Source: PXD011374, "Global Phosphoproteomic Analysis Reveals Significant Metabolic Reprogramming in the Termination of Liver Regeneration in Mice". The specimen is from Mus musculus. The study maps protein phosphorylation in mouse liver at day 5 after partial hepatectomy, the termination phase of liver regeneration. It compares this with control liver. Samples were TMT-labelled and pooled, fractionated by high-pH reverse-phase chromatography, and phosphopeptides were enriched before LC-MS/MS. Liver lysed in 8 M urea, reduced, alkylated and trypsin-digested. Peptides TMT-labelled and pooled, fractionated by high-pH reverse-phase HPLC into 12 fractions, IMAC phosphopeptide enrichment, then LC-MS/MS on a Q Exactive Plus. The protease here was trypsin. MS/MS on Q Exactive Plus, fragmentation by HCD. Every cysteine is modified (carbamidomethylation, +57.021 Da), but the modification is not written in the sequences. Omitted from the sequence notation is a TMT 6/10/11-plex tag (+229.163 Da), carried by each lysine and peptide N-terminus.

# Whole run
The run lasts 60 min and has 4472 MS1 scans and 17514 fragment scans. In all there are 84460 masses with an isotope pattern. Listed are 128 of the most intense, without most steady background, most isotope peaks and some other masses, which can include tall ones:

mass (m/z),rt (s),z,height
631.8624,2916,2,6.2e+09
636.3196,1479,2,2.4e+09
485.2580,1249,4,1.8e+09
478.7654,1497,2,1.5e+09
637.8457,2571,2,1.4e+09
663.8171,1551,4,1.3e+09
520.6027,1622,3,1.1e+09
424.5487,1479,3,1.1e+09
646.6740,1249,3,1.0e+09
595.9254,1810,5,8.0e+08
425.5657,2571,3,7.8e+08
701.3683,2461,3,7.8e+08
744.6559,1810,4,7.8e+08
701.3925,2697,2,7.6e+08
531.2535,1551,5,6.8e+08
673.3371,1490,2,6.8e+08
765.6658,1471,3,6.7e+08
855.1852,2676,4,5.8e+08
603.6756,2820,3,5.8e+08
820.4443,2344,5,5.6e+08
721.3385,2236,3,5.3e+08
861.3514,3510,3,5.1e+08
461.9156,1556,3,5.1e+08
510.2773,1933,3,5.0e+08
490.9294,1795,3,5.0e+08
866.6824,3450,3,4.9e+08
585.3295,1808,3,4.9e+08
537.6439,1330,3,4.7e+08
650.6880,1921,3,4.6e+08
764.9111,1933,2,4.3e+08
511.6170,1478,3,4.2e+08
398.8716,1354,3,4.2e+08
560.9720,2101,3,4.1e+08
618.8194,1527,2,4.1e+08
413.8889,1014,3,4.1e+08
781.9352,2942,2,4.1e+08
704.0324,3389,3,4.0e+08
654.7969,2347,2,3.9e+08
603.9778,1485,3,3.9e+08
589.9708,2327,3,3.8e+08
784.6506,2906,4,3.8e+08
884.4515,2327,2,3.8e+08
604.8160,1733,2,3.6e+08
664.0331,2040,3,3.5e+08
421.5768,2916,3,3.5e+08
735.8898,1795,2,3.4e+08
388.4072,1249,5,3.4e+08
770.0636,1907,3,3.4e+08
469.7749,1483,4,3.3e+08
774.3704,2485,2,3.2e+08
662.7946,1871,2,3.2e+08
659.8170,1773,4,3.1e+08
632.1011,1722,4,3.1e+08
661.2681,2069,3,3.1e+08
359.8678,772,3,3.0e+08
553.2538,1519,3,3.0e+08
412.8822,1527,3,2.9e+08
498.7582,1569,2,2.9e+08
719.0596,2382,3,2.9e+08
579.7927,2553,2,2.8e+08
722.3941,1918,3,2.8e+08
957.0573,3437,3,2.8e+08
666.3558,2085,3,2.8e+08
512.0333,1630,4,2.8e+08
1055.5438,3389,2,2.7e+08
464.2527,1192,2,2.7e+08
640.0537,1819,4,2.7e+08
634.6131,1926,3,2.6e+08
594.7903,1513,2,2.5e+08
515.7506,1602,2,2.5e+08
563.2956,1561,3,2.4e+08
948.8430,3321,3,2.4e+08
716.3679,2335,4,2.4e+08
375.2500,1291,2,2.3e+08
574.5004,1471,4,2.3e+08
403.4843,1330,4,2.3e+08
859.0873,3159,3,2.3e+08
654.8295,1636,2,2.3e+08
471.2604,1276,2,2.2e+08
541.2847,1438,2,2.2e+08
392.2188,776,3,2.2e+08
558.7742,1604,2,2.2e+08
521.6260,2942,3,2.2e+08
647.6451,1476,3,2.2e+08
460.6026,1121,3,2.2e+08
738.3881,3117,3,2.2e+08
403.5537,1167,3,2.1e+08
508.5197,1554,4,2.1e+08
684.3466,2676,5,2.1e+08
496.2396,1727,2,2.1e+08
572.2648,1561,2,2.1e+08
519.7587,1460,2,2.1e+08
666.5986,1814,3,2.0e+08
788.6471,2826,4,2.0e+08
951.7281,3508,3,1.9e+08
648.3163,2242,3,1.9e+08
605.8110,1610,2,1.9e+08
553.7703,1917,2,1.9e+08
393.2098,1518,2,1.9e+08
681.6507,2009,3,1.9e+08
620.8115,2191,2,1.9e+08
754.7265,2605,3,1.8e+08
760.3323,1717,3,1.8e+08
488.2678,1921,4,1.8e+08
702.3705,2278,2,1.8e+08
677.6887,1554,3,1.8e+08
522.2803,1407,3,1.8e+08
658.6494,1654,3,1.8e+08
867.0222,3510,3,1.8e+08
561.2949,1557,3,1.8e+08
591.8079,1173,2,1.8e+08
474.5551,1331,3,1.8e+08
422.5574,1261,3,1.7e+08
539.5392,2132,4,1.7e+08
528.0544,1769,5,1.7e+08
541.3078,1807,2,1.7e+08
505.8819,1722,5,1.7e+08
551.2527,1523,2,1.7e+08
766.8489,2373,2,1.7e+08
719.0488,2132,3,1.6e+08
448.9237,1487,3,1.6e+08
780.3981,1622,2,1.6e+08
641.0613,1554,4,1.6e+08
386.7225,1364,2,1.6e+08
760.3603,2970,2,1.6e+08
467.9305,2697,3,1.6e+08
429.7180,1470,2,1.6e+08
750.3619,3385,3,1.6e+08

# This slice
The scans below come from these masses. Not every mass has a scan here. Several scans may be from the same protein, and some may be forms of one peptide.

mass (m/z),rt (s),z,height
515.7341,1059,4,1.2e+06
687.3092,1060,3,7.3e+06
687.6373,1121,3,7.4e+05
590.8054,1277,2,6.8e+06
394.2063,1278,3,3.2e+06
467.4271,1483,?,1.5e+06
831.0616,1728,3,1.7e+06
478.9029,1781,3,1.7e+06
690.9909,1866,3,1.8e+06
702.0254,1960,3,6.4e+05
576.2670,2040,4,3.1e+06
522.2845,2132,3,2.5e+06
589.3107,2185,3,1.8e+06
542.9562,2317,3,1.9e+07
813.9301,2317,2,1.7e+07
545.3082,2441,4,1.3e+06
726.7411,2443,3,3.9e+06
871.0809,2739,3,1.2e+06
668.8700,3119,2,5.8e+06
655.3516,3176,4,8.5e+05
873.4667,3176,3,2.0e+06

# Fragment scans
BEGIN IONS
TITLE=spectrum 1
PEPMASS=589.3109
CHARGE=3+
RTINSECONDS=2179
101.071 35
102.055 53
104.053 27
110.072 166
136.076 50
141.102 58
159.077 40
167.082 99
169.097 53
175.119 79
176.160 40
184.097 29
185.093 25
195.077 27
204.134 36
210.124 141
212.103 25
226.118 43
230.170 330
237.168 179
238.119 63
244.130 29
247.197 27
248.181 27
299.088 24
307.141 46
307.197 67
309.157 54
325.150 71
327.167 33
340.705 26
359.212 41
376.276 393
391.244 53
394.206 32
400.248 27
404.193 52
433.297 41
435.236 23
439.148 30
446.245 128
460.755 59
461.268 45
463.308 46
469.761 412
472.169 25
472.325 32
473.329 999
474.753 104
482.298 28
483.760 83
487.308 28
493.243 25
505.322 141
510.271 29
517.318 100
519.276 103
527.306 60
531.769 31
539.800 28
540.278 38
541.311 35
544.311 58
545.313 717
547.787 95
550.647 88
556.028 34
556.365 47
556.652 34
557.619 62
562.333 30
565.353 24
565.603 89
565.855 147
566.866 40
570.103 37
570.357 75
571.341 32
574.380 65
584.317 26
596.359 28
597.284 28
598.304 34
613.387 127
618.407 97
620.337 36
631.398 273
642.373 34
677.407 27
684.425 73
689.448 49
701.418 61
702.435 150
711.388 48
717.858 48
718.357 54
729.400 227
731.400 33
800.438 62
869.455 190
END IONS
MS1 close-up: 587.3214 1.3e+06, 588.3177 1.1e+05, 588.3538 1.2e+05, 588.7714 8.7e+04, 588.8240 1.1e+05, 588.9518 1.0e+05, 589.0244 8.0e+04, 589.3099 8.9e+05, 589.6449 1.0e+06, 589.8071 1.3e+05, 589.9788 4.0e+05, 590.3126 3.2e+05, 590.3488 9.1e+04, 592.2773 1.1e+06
Candidate sequences:
1) ESVPSAS[Phospho]PAGTPK (0.99)
Source protein: Vacuolar protein sorting 13D (Vps13d, B1ART2)
Annotation:
  102.055 E immonium
  141.102 internal PA-CO
  159.077 internal SA
  167.082 internal PS-H2O
  169.097 internal PA
  185.093 internal PS
  226.118 internal PAG
  230.170 tag ion
  237.168 y2++
  307.197 y4-H2O++
  327.167 internal PAGT
  359.212 b1
  376.276 y1
  391.244 y6-H2O++
  400.248 y6++
  446.245 b2
  473.329 y2
  517.318 a3
  527.306 b3-H2O
  545.313 b3
  556.365 y3-H2O
  556.652 parent-H3PO4+++
  574.380 y3
  613.387 y4-H2O
  631.398 y4
  642.373 b4
  684.425 y5-H2O
  702.435 y5
  711.388 b5-H2O
  729.400 b5
  800.438 b6
  869.455 b7-H3PO4

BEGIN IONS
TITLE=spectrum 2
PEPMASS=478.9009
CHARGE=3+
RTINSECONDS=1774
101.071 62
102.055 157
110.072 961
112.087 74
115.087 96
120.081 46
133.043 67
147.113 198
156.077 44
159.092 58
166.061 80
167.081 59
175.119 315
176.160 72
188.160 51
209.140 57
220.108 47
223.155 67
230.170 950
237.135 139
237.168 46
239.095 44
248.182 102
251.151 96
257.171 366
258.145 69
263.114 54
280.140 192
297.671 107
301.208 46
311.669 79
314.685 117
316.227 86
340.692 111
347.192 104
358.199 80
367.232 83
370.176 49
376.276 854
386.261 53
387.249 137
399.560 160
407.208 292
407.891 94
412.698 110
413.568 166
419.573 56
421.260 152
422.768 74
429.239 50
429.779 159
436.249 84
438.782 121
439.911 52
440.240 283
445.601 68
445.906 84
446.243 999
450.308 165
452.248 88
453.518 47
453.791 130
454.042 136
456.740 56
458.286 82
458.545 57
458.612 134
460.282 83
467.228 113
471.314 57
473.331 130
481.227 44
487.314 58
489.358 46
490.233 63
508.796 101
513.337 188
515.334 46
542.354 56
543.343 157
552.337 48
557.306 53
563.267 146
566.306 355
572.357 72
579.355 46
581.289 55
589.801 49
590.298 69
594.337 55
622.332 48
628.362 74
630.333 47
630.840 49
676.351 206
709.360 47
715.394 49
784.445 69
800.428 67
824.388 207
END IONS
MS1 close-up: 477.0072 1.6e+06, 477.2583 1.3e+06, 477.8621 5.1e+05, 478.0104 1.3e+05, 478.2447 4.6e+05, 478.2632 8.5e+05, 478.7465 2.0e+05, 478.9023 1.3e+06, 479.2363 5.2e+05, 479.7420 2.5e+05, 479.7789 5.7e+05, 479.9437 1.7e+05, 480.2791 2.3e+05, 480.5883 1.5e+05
Candidate sequences:
1) HS[Phospho]WSDHK (0.99)
Source protein: Membrane-associated guanylate kinase, WW and PDZ domain-containing protein 3 (Magi3, Q9EQJ9)
Annotation:
  110.072 H immonium
  159.092 W immonium
  230.170 tag ion
  257.171 y2++
  311.669 b3-H3PO4++
  314.685 y3++
  358.199 y4++
  367.232 b1
  376.276 y1
  412.698 b5-H3PO4++
  436.249 b2-H3PO4
  446.243 parent-H3PO4+++
  481.227 b6-H3PO4++
  513.337 y2
  622.332 b3-H3PO4
  628.362 y3
  709.360 b4-H3PO4
  715.394 y4
  824.388 b5-H3PO4

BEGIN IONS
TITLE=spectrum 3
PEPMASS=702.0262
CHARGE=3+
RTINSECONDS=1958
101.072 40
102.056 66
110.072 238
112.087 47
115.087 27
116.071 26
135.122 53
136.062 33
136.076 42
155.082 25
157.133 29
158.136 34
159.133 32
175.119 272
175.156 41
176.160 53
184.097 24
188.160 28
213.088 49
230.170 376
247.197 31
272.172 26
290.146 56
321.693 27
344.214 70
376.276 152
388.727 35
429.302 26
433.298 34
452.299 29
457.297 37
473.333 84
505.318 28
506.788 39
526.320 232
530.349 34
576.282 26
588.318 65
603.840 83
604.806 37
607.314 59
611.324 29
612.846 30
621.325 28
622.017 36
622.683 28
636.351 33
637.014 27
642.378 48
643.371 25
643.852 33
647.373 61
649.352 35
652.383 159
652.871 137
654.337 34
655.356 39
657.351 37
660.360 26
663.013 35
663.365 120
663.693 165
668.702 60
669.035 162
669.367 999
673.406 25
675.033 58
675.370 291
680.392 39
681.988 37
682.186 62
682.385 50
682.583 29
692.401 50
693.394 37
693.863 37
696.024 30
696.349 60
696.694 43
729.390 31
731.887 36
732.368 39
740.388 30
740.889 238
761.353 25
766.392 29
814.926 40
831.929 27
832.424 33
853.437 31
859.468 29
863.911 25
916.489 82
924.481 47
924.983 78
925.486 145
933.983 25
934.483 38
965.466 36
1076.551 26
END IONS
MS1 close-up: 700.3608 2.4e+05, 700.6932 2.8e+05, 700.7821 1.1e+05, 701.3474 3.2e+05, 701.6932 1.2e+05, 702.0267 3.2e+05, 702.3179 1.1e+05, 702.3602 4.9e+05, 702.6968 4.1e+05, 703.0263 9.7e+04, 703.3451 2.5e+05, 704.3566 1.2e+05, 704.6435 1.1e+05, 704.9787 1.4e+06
Candidate sequences:
1) NIS[Phospho]PGLHNGEKEDR (0.99)
Source protein: 1-phosphatidylinositol 3-phosphate 5-kinase (Pikfyve, Q9Z1T6)
Annotation:
  102.056 E immonium
  110.072 H immonium
  112.087 R-NH3 immonium
  175.119 y1
  230.170 tag ion
  290.146 y2
  344.214 b1
  388.727 y4++
  429.302 a2
  457.297 b2
  526.320 b3-H3PO4
  607.314 y8++
  669.367 parent-H3PO4+++
  680.392 b5-H3PO4
  696.024 parent-H2O+++
  696.349 parent-NH3+++
  731.887 y11-H2O++
  732.368 y11-NH3++
  740.889 y11++
  916.489 b13-H3PO4++
  1076.551 y7

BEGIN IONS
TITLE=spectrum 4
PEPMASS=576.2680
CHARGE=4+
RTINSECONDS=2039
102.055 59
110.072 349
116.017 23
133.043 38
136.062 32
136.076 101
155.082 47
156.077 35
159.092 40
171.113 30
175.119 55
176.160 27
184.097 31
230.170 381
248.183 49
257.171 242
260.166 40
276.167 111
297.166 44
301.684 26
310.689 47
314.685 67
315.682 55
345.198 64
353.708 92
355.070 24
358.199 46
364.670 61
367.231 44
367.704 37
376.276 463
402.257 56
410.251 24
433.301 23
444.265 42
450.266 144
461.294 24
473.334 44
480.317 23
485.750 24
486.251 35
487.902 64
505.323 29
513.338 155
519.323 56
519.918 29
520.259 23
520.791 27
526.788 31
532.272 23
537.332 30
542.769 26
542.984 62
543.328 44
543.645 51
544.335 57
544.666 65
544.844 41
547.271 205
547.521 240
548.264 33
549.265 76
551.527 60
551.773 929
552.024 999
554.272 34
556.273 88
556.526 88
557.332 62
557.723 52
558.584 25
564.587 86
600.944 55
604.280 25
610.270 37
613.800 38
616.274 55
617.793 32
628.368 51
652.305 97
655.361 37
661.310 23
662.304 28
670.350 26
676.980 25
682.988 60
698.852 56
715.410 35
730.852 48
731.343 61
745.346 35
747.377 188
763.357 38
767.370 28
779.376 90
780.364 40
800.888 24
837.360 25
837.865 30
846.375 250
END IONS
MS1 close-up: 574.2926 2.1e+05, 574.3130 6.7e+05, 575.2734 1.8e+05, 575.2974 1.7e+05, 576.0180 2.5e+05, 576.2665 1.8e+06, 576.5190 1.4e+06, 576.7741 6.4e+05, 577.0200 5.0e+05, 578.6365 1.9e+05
Against scan 2, this peptide measures about 867.36 Da heavier. Shared peaks include scan 2's y1, y2, y2++, y3, y3++ and y4++.
Candidate sequences:
1) DVCSSYRHS[Phospho]WSDHK (0.85)
2) DVCSSYRHSWS[Phospho]DHK (0.10)
Localization is not certain.
Source protein: Membrane-associated guanylate kinase, WW and PDZ domain-containing protein 3 (Magi3, Q9EQJ9)
Annotation for the leading candidate:
  110.072 H immonium
  133.043 C(cam) immonium
  136.076 Y immonium
  159.092 W immonium
  230.170 tag ion
  257.171 y2++
  314.685 y3++
  345.198 b1
  358.199 y4++
  376.276 y1
  444.265 b2
  485.750 y6-H3PO4++
  513.338 y2
  549.265 b7++
  551.773 parent-H3PO4++++
  552.024 parent-H3PO4++++ isotope
  554.272 y7-H3PO4++
  617.793 b8++
  628.368 y3
  652.305 b9-H3PO4++
  745.346 b10-H3PO4++
  800.888 y11-H3PO4++
  837.865 b11++
  846.375 b12-H3PO4++

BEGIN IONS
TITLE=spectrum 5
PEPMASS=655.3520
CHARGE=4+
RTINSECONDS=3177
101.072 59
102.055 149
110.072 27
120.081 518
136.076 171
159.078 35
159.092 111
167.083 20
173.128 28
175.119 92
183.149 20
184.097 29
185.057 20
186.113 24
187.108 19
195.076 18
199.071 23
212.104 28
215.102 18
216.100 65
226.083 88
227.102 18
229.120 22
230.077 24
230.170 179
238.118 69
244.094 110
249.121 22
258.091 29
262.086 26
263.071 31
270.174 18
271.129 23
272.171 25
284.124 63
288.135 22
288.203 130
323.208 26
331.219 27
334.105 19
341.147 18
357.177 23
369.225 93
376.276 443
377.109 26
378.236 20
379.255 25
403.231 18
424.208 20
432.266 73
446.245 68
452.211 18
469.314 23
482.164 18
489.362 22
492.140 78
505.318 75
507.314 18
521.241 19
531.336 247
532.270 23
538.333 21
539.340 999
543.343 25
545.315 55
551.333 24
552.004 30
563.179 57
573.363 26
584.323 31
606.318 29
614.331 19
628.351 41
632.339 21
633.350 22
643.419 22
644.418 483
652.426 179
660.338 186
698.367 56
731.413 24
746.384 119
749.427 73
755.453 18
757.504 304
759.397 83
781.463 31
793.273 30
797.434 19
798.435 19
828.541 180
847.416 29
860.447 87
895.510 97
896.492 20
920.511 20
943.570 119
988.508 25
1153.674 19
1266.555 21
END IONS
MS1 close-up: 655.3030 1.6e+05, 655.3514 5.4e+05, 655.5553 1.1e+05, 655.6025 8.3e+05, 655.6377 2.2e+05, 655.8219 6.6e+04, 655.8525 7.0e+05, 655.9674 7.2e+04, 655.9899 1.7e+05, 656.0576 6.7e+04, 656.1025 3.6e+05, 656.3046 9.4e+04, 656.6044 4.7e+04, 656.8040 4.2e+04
Candidate sequences:
1) TTVLLADM[Oxidation]NDFGTVNEIYK (0.99)
Source protein: 2-iminobutanoate/2-iminopropanoate deaminase (Rida, P52760)
Annotation:
  102.055 E immonium
  120.081 F immonium
  136.076 Y immonium
  159.078 internal GT
  216.100 internal NE-CO
  226.083 internal NE-H2O
  230.077 internal ND
  230.170 tag ion
  244.094 internal NE
  262.086 internal M[Oxidation]N
  263.071 internal DM[Oxidation]
  270.174 y2++
  331.219 b1
  334.105 internal ADM[Oxidation]
  357.177 internal NEI
  376.276 y1
  432.266 b2
  492.140 internal DM[Oxidation]ND
  531.336 b3
  539.340 y2
  644.418 b4
  652.426 y3
  757.504 b5
  781.463 y4
  828.541 b6
  895.510 y5
  943.570 b7

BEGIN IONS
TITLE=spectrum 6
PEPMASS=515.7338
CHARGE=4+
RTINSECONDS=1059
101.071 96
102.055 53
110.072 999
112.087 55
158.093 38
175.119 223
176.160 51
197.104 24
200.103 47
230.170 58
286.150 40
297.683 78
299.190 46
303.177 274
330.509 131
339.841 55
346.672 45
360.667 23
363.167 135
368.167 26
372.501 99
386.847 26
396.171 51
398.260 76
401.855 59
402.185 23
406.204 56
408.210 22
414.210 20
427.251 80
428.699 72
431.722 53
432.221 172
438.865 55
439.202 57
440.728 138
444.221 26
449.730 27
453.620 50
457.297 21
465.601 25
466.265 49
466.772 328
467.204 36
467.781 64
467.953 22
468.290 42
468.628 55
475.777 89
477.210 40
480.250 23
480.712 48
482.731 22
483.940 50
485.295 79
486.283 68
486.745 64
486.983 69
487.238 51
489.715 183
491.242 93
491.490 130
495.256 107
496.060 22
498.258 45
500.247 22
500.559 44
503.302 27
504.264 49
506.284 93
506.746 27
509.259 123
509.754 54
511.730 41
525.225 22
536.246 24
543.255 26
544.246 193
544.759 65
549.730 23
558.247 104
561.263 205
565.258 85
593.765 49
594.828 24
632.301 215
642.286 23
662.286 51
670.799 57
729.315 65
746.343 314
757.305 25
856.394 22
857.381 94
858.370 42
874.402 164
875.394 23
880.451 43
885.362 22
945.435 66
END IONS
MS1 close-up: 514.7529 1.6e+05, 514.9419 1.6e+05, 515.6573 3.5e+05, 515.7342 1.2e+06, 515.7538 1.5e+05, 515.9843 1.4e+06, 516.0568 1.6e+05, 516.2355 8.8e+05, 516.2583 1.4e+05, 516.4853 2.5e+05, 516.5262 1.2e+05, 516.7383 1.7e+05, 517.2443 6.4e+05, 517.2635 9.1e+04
Candidate sequences:
1) S[Phospho]VSHGSNHAQNAEEQR (0.95)
Source protein: Protein PRRC2C (Prrc2c, Q3TLH4)
Annotation:
  101.071 Q immonium
  102.055 E immonium
  110.072 H immonium
  112.087 R-NH3 immonium
  158.093 y1-NH3
  175.119 y1
  200.103 internal AQ
  230.170 tag ion
  286.150 y2-NH3
  303.177 y2
  360.667 b4++
  372.501 b8+++
  398.260 b2-H3PO4
  414.210 y3-H2O
  428.699 y7-H2O++
  432.221 y3
  438.865 b10+++
  439.202 b10+++ isotope
  440.728 b7-H3PO4++
  480.712 b7-H2O++
  485.295 b3-H3PO4
  489.715 b7++
  491.242 parent-H3PO4++++
  491.490 parent-H3PO4++++ isotope
  500.559 b12+++
  509.259 b8-H3PO4++
  543.255 y4-H2O
  549.730 b8-NH3++
  558.247 b8++
  561.263 y4
  565.258 b3-H2O
  593.765 b9++
  632.301 y5
  642.286 y11++
  662.286 y12-NH3++
  670.799 y12++
  729.315 y6-NH3
  746.343 y6
  856.394 y7-H2O
  857.381 y7-NH3
  874.402 y7
  880.451 b7-H3PO4
  945.435 y8

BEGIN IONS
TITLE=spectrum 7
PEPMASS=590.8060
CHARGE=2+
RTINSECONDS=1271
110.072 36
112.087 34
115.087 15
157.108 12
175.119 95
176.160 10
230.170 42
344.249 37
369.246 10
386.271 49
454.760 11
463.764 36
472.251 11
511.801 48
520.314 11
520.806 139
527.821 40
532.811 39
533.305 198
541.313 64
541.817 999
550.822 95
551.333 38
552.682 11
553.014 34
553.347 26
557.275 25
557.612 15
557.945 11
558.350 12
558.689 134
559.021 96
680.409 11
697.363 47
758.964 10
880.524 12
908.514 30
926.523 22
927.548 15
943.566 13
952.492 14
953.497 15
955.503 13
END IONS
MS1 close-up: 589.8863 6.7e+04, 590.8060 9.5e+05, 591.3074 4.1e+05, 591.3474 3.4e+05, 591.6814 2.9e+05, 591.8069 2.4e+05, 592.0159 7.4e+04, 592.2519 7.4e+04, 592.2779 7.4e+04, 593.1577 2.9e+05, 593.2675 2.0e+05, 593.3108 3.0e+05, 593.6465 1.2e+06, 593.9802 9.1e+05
Candidate sequences:
1) RPQS[Phospho]VER (0.98)
Source protein: Etoposide-induced protein 2.4 (Ei24, Q61070)
Annotation:
  112.087 R-NH3 immonium
  157.108 y1-H2O
  175.119 y1
  230.170 tag ion
  386.271 b1
  454.760 b6-H3PO4++
  472.251 y4-H3PO4
  541.817 parent-H3PO4++
  680.409 b4-H3PO4
  697.363 y6-H3PO4
  908.514 b6-H3PO4

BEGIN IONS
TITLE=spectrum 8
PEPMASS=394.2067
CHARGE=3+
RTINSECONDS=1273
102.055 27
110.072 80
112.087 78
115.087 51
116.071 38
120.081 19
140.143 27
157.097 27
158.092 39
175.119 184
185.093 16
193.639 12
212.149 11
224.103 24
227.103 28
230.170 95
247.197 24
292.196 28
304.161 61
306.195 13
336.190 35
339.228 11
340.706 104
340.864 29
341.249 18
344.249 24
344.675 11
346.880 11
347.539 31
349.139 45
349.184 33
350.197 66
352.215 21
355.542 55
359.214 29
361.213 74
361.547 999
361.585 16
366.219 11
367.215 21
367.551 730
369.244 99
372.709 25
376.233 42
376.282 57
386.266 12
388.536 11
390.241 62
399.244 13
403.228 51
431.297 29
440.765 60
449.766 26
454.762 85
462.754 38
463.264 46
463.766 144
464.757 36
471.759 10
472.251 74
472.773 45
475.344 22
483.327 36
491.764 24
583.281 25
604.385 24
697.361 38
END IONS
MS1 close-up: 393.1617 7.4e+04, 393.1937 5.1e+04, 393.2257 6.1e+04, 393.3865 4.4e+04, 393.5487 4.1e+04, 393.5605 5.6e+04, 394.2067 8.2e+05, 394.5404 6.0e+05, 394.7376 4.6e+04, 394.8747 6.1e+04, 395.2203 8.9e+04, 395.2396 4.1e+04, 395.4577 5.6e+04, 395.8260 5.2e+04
Candidate sequences:
1) RPQS[Phospho]VER (0.99)
Source protein: Etoposide-induced protein 2.4 (Ei24, Q61070)
Annotation:
  102.055 E immonium
  112.087 R-NH3 immonium
  158.092 y1-NH3
  175.119 y1
  193.639 b1++
  230.170 tag ion
  304.161 y2
  306.195 b3++
  340.706 b4-H3PO4++
  349.184 y6-H3PO4++
  361.547 parent-H3PO4+++
  386.266 b1
  388.536 parent-NH3+++
  390.241 b5-H3PO4++
  403.228 y3
  454.762 b6-H3PO4++
  472.251 y4-H3PO4
  483.327 b2
  697.361 y6-H3PO4

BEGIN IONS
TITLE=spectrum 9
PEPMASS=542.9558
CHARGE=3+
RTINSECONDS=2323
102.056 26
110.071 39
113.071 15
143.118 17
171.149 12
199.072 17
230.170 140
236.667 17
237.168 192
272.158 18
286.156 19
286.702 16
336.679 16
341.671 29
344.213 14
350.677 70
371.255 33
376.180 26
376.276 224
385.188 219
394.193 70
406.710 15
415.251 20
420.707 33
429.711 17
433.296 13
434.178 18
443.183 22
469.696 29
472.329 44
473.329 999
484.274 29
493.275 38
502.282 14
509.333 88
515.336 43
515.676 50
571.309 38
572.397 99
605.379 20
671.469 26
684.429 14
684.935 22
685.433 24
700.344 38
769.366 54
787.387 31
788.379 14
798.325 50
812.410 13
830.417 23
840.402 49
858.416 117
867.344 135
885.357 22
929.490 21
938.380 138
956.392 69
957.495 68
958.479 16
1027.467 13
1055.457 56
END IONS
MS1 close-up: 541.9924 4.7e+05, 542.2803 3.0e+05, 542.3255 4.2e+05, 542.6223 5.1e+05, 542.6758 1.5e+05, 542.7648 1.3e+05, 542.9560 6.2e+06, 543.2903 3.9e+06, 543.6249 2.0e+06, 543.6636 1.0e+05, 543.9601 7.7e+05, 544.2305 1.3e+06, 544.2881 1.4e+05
Candidate sequences:
1) NASS[Phospho]ESAVVPK (0.85)
2) NAS[Phospho]SESAVVPK (0.10)
Localization is not certain.
Source protein: Vacuolar protein sorting 13D (Vps13d, B1ART2)
Annotation for the leading candidate:
  102.056 E immonium
  230.170 tag ion
  237.168 y2++
  286.702 y3++
  344.213 b1
  376.276 y1
  415.251 b2
  473.329 y2
  484.274 b3-H2O
  502.282 b3
  571.309 b4-H3PO4
  572.397 y3
  671.469 y4
  700.344 b5-H3PO4
  798.325 b5
  858.416 b7-H3PO4
  867.344 b6-H2O
  885.357 b6
  938.380 b7-H2O
  956.392 b7
  1027.467 a8
  1055.457 b8

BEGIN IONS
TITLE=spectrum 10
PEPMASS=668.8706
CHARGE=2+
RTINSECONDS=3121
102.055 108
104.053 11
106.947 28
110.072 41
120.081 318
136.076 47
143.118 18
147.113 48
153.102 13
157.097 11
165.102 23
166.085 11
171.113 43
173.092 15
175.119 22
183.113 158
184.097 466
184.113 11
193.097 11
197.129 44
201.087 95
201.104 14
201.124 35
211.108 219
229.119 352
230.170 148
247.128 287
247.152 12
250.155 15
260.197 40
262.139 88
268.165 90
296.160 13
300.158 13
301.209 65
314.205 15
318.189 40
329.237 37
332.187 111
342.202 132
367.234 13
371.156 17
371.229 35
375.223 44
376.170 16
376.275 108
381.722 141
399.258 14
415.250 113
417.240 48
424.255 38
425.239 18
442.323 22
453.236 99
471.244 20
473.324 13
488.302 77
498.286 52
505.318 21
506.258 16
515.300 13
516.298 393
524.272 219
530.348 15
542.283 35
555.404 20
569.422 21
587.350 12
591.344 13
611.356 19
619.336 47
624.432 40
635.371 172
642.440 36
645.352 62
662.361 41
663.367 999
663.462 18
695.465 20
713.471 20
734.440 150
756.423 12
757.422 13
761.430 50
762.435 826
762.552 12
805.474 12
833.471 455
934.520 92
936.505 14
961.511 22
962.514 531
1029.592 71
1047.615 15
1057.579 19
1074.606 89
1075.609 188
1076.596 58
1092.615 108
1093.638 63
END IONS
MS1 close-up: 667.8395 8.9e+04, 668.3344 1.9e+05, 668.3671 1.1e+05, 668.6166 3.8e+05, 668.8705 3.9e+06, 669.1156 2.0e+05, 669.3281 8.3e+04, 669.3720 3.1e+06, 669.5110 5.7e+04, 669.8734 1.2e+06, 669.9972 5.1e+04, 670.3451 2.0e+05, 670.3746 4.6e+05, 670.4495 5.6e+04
Candidate sequences: not identified

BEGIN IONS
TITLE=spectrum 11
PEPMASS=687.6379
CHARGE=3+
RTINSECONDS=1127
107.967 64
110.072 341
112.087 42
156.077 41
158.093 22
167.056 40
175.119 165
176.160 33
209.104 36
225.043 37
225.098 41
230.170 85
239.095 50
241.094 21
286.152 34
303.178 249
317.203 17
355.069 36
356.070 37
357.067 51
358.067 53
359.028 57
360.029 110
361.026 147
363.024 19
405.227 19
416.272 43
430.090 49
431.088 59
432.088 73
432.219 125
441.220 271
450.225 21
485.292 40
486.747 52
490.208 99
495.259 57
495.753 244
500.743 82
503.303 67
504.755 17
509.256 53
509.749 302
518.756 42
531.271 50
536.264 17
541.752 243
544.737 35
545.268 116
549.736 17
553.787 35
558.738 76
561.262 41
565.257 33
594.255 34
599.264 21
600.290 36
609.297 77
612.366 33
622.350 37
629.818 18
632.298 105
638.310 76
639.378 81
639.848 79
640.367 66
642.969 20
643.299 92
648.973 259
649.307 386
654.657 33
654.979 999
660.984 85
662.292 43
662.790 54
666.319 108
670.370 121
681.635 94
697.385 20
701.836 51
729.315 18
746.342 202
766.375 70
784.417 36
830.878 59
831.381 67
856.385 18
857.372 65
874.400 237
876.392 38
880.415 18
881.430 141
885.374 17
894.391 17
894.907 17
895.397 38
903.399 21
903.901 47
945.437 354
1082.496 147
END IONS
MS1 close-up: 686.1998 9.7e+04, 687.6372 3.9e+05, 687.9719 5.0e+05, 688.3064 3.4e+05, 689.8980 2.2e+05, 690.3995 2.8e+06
Compared with scan 6, the neutral mass is about 0.99 Da heavier. Shared peaks include that scan's y1, y2, y3, y4, y5, y6, y7 and y8. Shifted by that mass, divided by the ion's charge: that scan's b7++ to 490.208, b8++ to 558.738, b9++ to 594.255.
Candidate sequences:
1) SVSHGS[Phospho]N[Deamidated]HAQNAEEQR (0.90)
Source protein: Protein PRRC2C (Prrc2c, Q3TLH4)
Annotation:
  110.072 H immonium
  112.087 R-NH3 immonium
  158.093 y1-NH3
  175.119 y1
  209.104 internal HA
  225.098 internal SH
  230.170 tag ion
  286.152 y2-NH3
  303.178 y2
  317.203 b1
  416.272 b2
  432.219 y3
  441.220 b7-H3PO4++
  485.292 b3-H2O
  490.208 b7++
  503.303 b3
  509.749 b8-H3PO4++
  541.752 y9++
  545.268 b9-H3PO4++
  549.736 b8-H2O++
  558.738 b8++
  561.262 y4
  594.255 b9++
  599.264 y10++
  609.297 b10-H3PO4++
  612.366 a4
  622.350 b4-H2O
  632.298 y5
  640.367 b4
  654.979 parent-H3PO4+++
  662.292 y12-H3PO4++
  662.790 y12-H3PO4++ isotope
  666.319 b11-H3PO4++
  681.635 parent-H2O+++
  697.385 b5
  701.836 b12-H3PO4++
  729.315 y6-NH3
  746.342 y6
  830.878 b14-H3PO4++
  831.381 b14-H3PO4++ isotope
  856.385 y7-H2O
  857.372 y7-NH3
  874.400 y7
  881.430 b7-H3PO4
  894.907 b15-H3PO4++
  945.437 y8
  1082.496 y9

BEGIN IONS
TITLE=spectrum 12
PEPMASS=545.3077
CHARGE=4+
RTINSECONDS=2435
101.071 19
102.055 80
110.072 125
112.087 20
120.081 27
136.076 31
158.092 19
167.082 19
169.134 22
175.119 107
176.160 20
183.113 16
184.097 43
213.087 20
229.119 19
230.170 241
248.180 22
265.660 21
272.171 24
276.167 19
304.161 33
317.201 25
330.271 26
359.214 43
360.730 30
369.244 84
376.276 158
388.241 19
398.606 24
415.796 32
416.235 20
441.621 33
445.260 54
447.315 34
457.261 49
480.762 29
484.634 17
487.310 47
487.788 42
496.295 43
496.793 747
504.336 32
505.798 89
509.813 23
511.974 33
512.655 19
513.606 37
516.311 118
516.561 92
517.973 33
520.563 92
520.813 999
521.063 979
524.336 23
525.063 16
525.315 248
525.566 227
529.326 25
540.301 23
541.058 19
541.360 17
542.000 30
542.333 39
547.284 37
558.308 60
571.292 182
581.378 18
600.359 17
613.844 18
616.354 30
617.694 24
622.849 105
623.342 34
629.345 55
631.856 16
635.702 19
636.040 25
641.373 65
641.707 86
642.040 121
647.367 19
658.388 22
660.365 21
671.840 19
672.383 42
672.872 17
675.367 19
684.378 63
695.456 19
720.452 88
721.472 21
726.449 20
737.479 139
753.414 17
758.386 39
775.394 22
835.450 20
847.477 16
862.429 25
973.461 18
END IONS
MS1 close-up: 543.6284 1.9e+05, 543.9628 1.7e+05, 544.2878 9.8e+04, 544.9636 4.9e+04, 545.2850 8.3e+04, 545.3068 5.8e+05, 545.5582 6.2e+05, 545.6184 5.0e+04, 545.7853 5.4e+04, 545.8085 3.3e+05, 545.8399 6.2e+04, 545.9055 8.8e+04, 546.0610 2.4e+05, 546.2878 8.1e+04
Candidate sequences:
1) SAS[Phospho]TAEEKVPVIRPR (0.85)
2) SAST[Phospho]AEEKVPVIRPR (0.10)
Localization is not certain.
Source protein: cGMP-inhibited 3',5'-cyclic phosphodiesterase 3B (Pde3b, Q61409)
Annotation for the leading candidate:
  102.055 E immonium
  112.087 R-NH3 immonium
  158.092 y1-NH3
  175.119 y1
  230.170 tag ion
  272.171 y2
  317.201 b1
  360.730 y6-NH3++
  369.244 y6++
  388.241 b2
  398.606 y8+++
  441.621 y9+++
  457.261 b3-H3PO4
  484.634 y10+++
  520.813 parent-H3PO4++++
  521.063 parent-H3PO4++++ isotope
  524.336 y4-NH3
  541.058 parent-NH3++++
  541.360 y4
  542.000 y12+++
  542.333 y12+++ isotope
  558.308 b4-H3PO4
  616.354 internal EEK
  622.849 b8-H3PO4++
  629.345 b5-H3PO4
  671.840 b8++
  672.383 b9-H3PO4++
  720.452 y6-NH3
  726.449 y10++
  737.479 y6
  758.386 b6-H3PO4

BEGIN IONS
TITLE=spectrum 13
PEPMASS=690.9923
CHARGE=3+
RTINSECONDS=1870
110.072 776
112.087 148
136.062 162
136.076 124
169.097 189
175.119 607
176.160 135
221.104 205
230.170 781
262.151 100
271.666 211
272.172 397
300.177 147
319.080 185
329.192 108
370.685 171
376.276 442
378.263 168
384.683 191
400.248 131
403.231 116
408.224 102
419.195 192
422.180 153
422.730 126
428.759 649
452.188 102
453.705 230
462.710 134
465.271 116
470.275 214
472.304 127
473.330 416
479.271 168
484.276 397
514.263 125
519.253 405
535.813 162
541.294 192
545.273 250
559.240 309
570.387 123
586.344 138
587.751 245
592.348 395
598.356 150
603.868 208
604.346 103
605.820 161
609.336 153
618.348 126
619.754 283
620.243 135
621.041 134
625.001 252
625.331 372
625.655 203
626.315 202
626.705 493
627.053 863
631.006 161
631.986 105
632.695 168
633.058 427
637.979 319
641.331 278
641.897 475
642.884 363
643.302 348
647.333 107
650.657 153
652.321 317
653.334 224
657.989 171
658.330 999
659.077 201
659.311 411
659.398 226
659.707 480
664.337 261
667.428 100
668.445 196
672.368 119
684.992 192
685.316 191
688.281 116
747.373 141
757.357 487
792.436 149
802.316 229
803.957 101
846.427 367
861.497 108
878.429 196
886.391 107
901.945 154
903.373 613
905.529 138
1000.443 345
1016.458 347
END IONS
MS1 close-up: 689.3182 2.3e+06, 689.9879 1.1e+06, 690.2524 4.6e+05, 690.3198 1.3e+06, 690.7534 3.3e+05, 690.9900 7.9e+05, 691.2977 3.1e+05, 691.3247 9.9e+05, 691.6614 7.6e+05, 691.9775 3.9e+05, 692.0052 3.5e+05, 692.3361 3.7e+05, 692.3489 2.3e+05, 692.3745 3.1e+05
Candidate sequences:
1) RSS[Phospho]GASSLLTNEHCSR (0.50)
2) RS[Phospho]SGASSLLTNEHCSR (0.50)
Localization is not certain.
Source protein: cGMP-inhibited 3',5'-cyclic phosphodiesterase 3B (Pde3b, Q61409)
Annotation for the leading candidate:
  110.072 H immonium
  112.087 R-NH3 immonium
  175.119 y1
  230.170 tag ion
  262.151 y2
  271.666 b3-H3PO4++
  300.177 b4-H3PO4++
  384.683 b5++
  419.195 b6-H2O++
  422.180 y3
  422.730 b7-H3PO4++
  452.188 y7++
  462.710 b7-H2O++
  479.271 b8-H3PO4++
  519.253 b8-H2O++
  535.813 b9-H3PO4++
  559.240 y4
  586.344 b10-H3PO4++
  626.315 b10-H2O++
  643.302 y11-H2O++
  658.330 parent-H3PO4+++
  684.992 parent-H2O+++
  685.316 parent-NH3+++
  688.281 y5
  802.316 y6
  903.373 y7
  1016.458 y8

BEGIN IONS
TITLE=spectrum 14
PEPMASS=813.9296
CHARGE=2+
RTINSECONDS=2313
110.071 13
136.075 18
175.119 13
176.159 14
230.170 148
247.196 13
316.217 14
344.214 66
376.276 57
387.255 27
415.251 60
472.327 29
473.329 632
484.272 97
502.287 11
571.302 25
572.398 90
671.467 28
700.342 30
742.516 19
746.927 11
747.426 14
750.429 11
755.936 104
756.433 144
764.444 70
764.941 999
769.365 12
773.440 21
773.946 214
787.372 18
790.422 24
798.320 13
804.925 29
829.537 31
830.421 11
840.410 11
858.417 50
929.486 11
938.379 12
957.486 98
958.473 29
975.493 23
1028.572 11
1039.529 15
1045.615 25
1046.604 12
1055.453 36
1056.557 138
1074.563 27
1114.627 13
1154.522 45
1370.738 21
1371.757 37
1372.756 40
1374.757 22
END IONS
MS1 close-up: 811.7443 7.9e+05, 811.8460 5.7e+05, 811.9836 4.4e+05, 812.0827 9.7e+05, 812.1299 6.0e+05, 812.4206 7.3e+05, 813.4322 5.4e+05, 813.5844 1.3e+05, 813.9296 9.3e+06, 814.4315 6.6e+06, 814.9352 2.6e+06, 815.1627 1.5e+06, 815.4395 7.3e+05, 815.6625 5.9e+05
The same neutral mass as scan 9, in a different charge state and at about the same time. A modification may sit on another residue here, which would move the fragments between the two sites. The peaks in common include that scan's b1, b2, b5, b8, y1, y2, y3 and y4.
Candidate sequences:
1) NAS[Phospho]SESAVVPK (0.85)
2) NASS[Phospho]ESAVVPK (0.10)
Localization is not certain.
Source protein: Vacuolar protein sorting 13D (Vps13d, B1ART2)
Annotation for the leading candidate:
  230.170 tag ion
  316.217 a1
  344.214 b1
  376.276 y1
  387.255 a2
  415.251 b2
  473.329 y2
  484.272 b3-H3PO4
  571.302 b4-H3PO4
  572.398 y3
  671.467 y4
  700.342 b5-H3PO4
  764.941 parent-H3PO4++
  787.372 b6-H3PO4
  798.320 b5
  804.925 parent-H2O++
  829.537 y6
  858.417 b7-H3PO4
  938.379 b7-H2O
  957.486 b8-H3PO4
  1045.615 y8
  1055.453 b8
  1056.557 b9-H3PO4
  1114.627 y9-H3PO4
  1154.522 b9

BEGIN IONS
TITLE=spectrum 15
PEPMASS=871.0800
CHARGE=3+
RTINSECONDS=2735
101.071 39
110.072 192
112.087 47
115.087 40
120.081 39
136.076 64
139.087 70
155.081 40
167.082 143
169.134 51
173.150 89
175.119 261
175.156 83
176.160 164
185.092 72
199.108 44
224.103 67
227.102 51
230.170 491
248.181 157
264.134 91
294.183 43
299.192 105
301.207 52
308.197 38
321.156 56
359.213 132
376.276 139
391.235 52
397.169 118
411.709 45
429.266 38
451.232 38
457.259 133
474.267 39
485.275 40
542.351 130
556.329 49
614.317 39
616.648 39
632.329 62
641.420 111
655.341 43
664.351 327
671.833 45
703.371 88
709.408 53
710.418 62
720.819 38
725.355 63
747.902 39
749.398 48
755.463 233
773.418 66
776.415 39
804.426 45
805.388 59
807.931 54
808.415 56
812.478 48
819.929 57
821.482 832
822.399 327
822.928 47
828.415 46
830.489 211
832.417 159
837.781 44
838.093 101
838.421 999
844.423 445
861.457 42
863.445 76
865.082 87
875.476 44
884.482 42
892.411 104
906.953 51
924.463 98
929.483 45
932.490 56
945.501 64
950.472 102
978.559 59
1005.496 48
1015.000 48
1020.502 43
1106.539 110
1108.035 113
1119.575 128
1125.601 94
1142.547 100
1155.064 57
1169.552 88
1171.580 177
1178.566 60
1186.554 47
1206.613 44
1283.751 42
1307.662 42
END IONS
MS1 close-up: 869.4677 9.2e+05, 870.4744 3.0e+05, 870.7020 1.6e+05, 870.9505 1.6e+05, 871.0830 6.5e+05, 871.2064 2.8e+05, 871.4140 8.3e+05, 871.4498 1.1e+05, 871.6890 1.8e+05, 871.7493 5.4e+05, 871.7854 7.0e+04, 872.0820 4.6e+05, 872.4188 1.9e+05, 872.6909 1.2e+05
Candidate sequences:
1) S[Phospho]WESSSPVDRPELEAASPTTR (0.99)
Source protein: Zinc finger C3HC-type protein 1 (Zc3hc1, Q80YV2)
Annotation:
  112.087 R-NH3 immonium
  175.119 y1
  230.170 tag ion
  397.169 b1
  474.267 y4
  485.275 b2-H3PO4
  614.317 b3-H3PO4
  632.329 y6
  655.341 y12-H2O++
  664.351 y12++
  671.833 b10-H3PO4++
  703.371 y7
  720.819 b10++
  819.929 y15++
  832.417 y8
  838.421 parent-H3PO4+++
  863.445 y16++
  865.082 parent-H2O+++
  906.953 y17++
  945.501 y9
  950.472 y18++
  1015.000 y19++
  1020.502 b17-H3PO4++
  1108.035 y20++
  1171.580 y11
  1186.554 b9-H3PO4

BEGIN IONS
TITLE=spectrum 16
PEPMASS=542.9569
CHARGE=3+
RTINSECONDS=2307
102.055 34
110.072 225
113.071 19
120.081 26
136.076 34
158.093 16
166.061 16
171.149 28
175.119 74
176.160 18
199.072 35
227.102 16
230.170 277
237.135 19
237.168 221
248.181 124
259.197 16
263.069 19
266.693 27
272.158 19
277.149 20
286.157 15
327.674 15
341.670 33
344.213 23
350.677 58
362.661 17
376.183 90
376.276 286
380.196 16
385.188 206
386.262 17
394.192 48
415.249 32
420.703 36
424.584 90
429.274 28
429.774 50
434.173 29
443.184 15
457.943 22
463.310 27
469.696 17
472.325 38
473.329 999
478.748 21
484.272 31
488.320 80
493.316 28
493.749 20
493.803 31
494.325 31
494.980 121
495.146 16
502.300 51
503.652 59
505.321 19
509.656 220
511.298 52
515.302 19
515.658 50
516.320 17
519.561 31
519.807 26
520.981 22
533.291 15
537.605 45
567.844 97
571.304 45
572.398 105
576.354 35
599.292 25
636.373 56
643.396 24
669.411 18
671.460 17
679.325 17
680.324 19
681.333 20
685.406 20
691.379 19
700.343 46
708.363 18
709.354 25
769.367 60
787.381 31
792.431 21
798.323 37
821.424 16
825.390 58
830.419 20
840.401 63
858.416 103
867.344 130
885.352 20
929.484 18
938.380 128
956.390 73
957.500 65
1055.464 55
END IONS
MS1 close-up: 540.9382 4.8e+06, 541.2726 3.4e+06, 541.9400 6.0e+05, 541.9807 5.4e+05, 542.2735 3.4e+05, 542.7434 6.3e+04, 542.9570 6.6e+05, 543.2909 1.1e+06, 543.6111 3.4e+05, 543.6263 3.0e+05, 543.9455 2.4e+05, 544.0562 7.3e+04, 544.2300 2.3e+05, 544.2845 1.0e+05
The same precursor as scan 9 and at about the same time. A modification may sit on another residue here, which would move the fragments between the two sites. The peaks in common include scan 9's b6, b7, b8, y1, y2, y2++, y3 and y4.
Candidate sequences:
1) NAS[Phospho]SESAVVPK (0.70)
2) NASS[Phospho]ESAVVPK (0.30)
Localization is not certain.
Source protein: Vacuolar protein sorting 13D (Vps13d, B1ART2)
Annotation for the leading candidate:
  102.055 E immonium
  230.170 tag ion
  237.168 y2++
  344.213 b1
  376.276 y1
  415.249 b2
  473.329 y2
  484.272 b3-H3PO4
  571.304 b4-H3PO4
  572.398 y3
  671.460 y4
  700.343 b5-H3PO4
  787.381 b6-H3PO4
  798.323 b5
  858.416 b7-H3PO4
  867.344 b6-H2O
  885.352 b6
  938.380 b7-H2O
  956.390 b7
  1055.464 b8

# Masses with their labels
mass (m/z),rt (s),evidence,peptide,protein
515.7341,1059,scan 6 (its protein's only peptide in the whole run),S[Phospho]VSHGSNHAQNAEEQR,Prrc2c (rests on one peptide)
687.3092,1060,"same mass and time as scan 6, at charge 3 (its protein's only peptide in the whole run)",S[Phospho]VSHGSNHAQNAEEQR,Prrc2c (rests on one peptide)
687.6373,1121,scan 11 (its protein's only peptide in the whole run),SVSHGS[Phospho]N[Deamidated]HAQNAEEQR,Prrc2c (rests on one peptide)
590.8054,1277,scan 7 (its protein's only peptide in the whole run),RPQS[Phospho]VER,Ei24 (rests on one peptide)
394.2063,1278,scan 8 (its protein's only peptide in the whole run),RPQS[Phospho]VER,Ei24 (rests on one peptide)
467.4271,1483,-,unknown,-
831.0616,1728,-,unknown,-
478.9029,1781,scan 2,HS[Phospho]WSDHK,Magi3
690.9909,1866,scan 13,RSS[Phospho]GASSLLTNEHCSR (site uncertain),Pde3b
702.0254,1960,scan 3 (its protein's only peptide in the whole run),NIS[Phospho]PGLHNGEKEDR,Pikfyve (rests on one peptide)
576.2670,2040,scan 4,DVCSSYRHS[Phospho]WSDHK (site uncertain),Magi3
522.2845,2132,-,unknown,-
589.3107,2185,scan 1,ESVPSAS[Phospho]PAGTPK,Vps13d
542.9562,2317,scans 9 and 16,NASS[Phospho]ESAVVPK (site uncertain),Vps13d
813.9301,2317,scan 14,NAS[Phospho]SESAVVPK (site uncertain),Vps13d
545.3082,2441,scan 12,SAS[Phospho]TAEEKVPVIRPR (site uncertain),Pde3b
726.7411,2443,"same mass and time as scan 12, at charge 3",SAS[Phospho]TAEEKVPVIRPR (site uncertain),Pde3b
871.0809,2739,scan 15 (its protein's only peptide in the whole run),S[Phospho]WESSSPVDRPELEAASPTTR,Zc3hc1 (rests on one peptide)
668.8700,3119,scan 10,unknown,-
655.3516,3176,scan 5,TTVLLADM[Oxidation]NDFGTVNEIYK,Rida
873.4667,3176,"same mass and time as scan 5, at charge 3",TTVLLADM[Oxidation]NDFGTVNEIYK,Rida

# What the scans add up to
- Scans 1, 9, 14 and 16: 2 peptides of Vacuolar protein sorting 13D (Vps13d, B1ART2). These scans cover residues 2074-2086 and 2433-2443 of its 4390 residues.
- Scans 2 and 4: 2 peptides of Membrane-associated guanylate kinase, WW and PDZ domain-containing protein 3 (Magi3, Q9EQJ9). These scans cover residues 984-997 of its 1476 residues.
- Scans 12 and 13: 2 peptides of cGMP-inhibited 3',5'-cyclic phosphodiesterase 3B (Pde3b, Q61409). These scans cover residues 256-270 and 419-434 of its 1100 residues.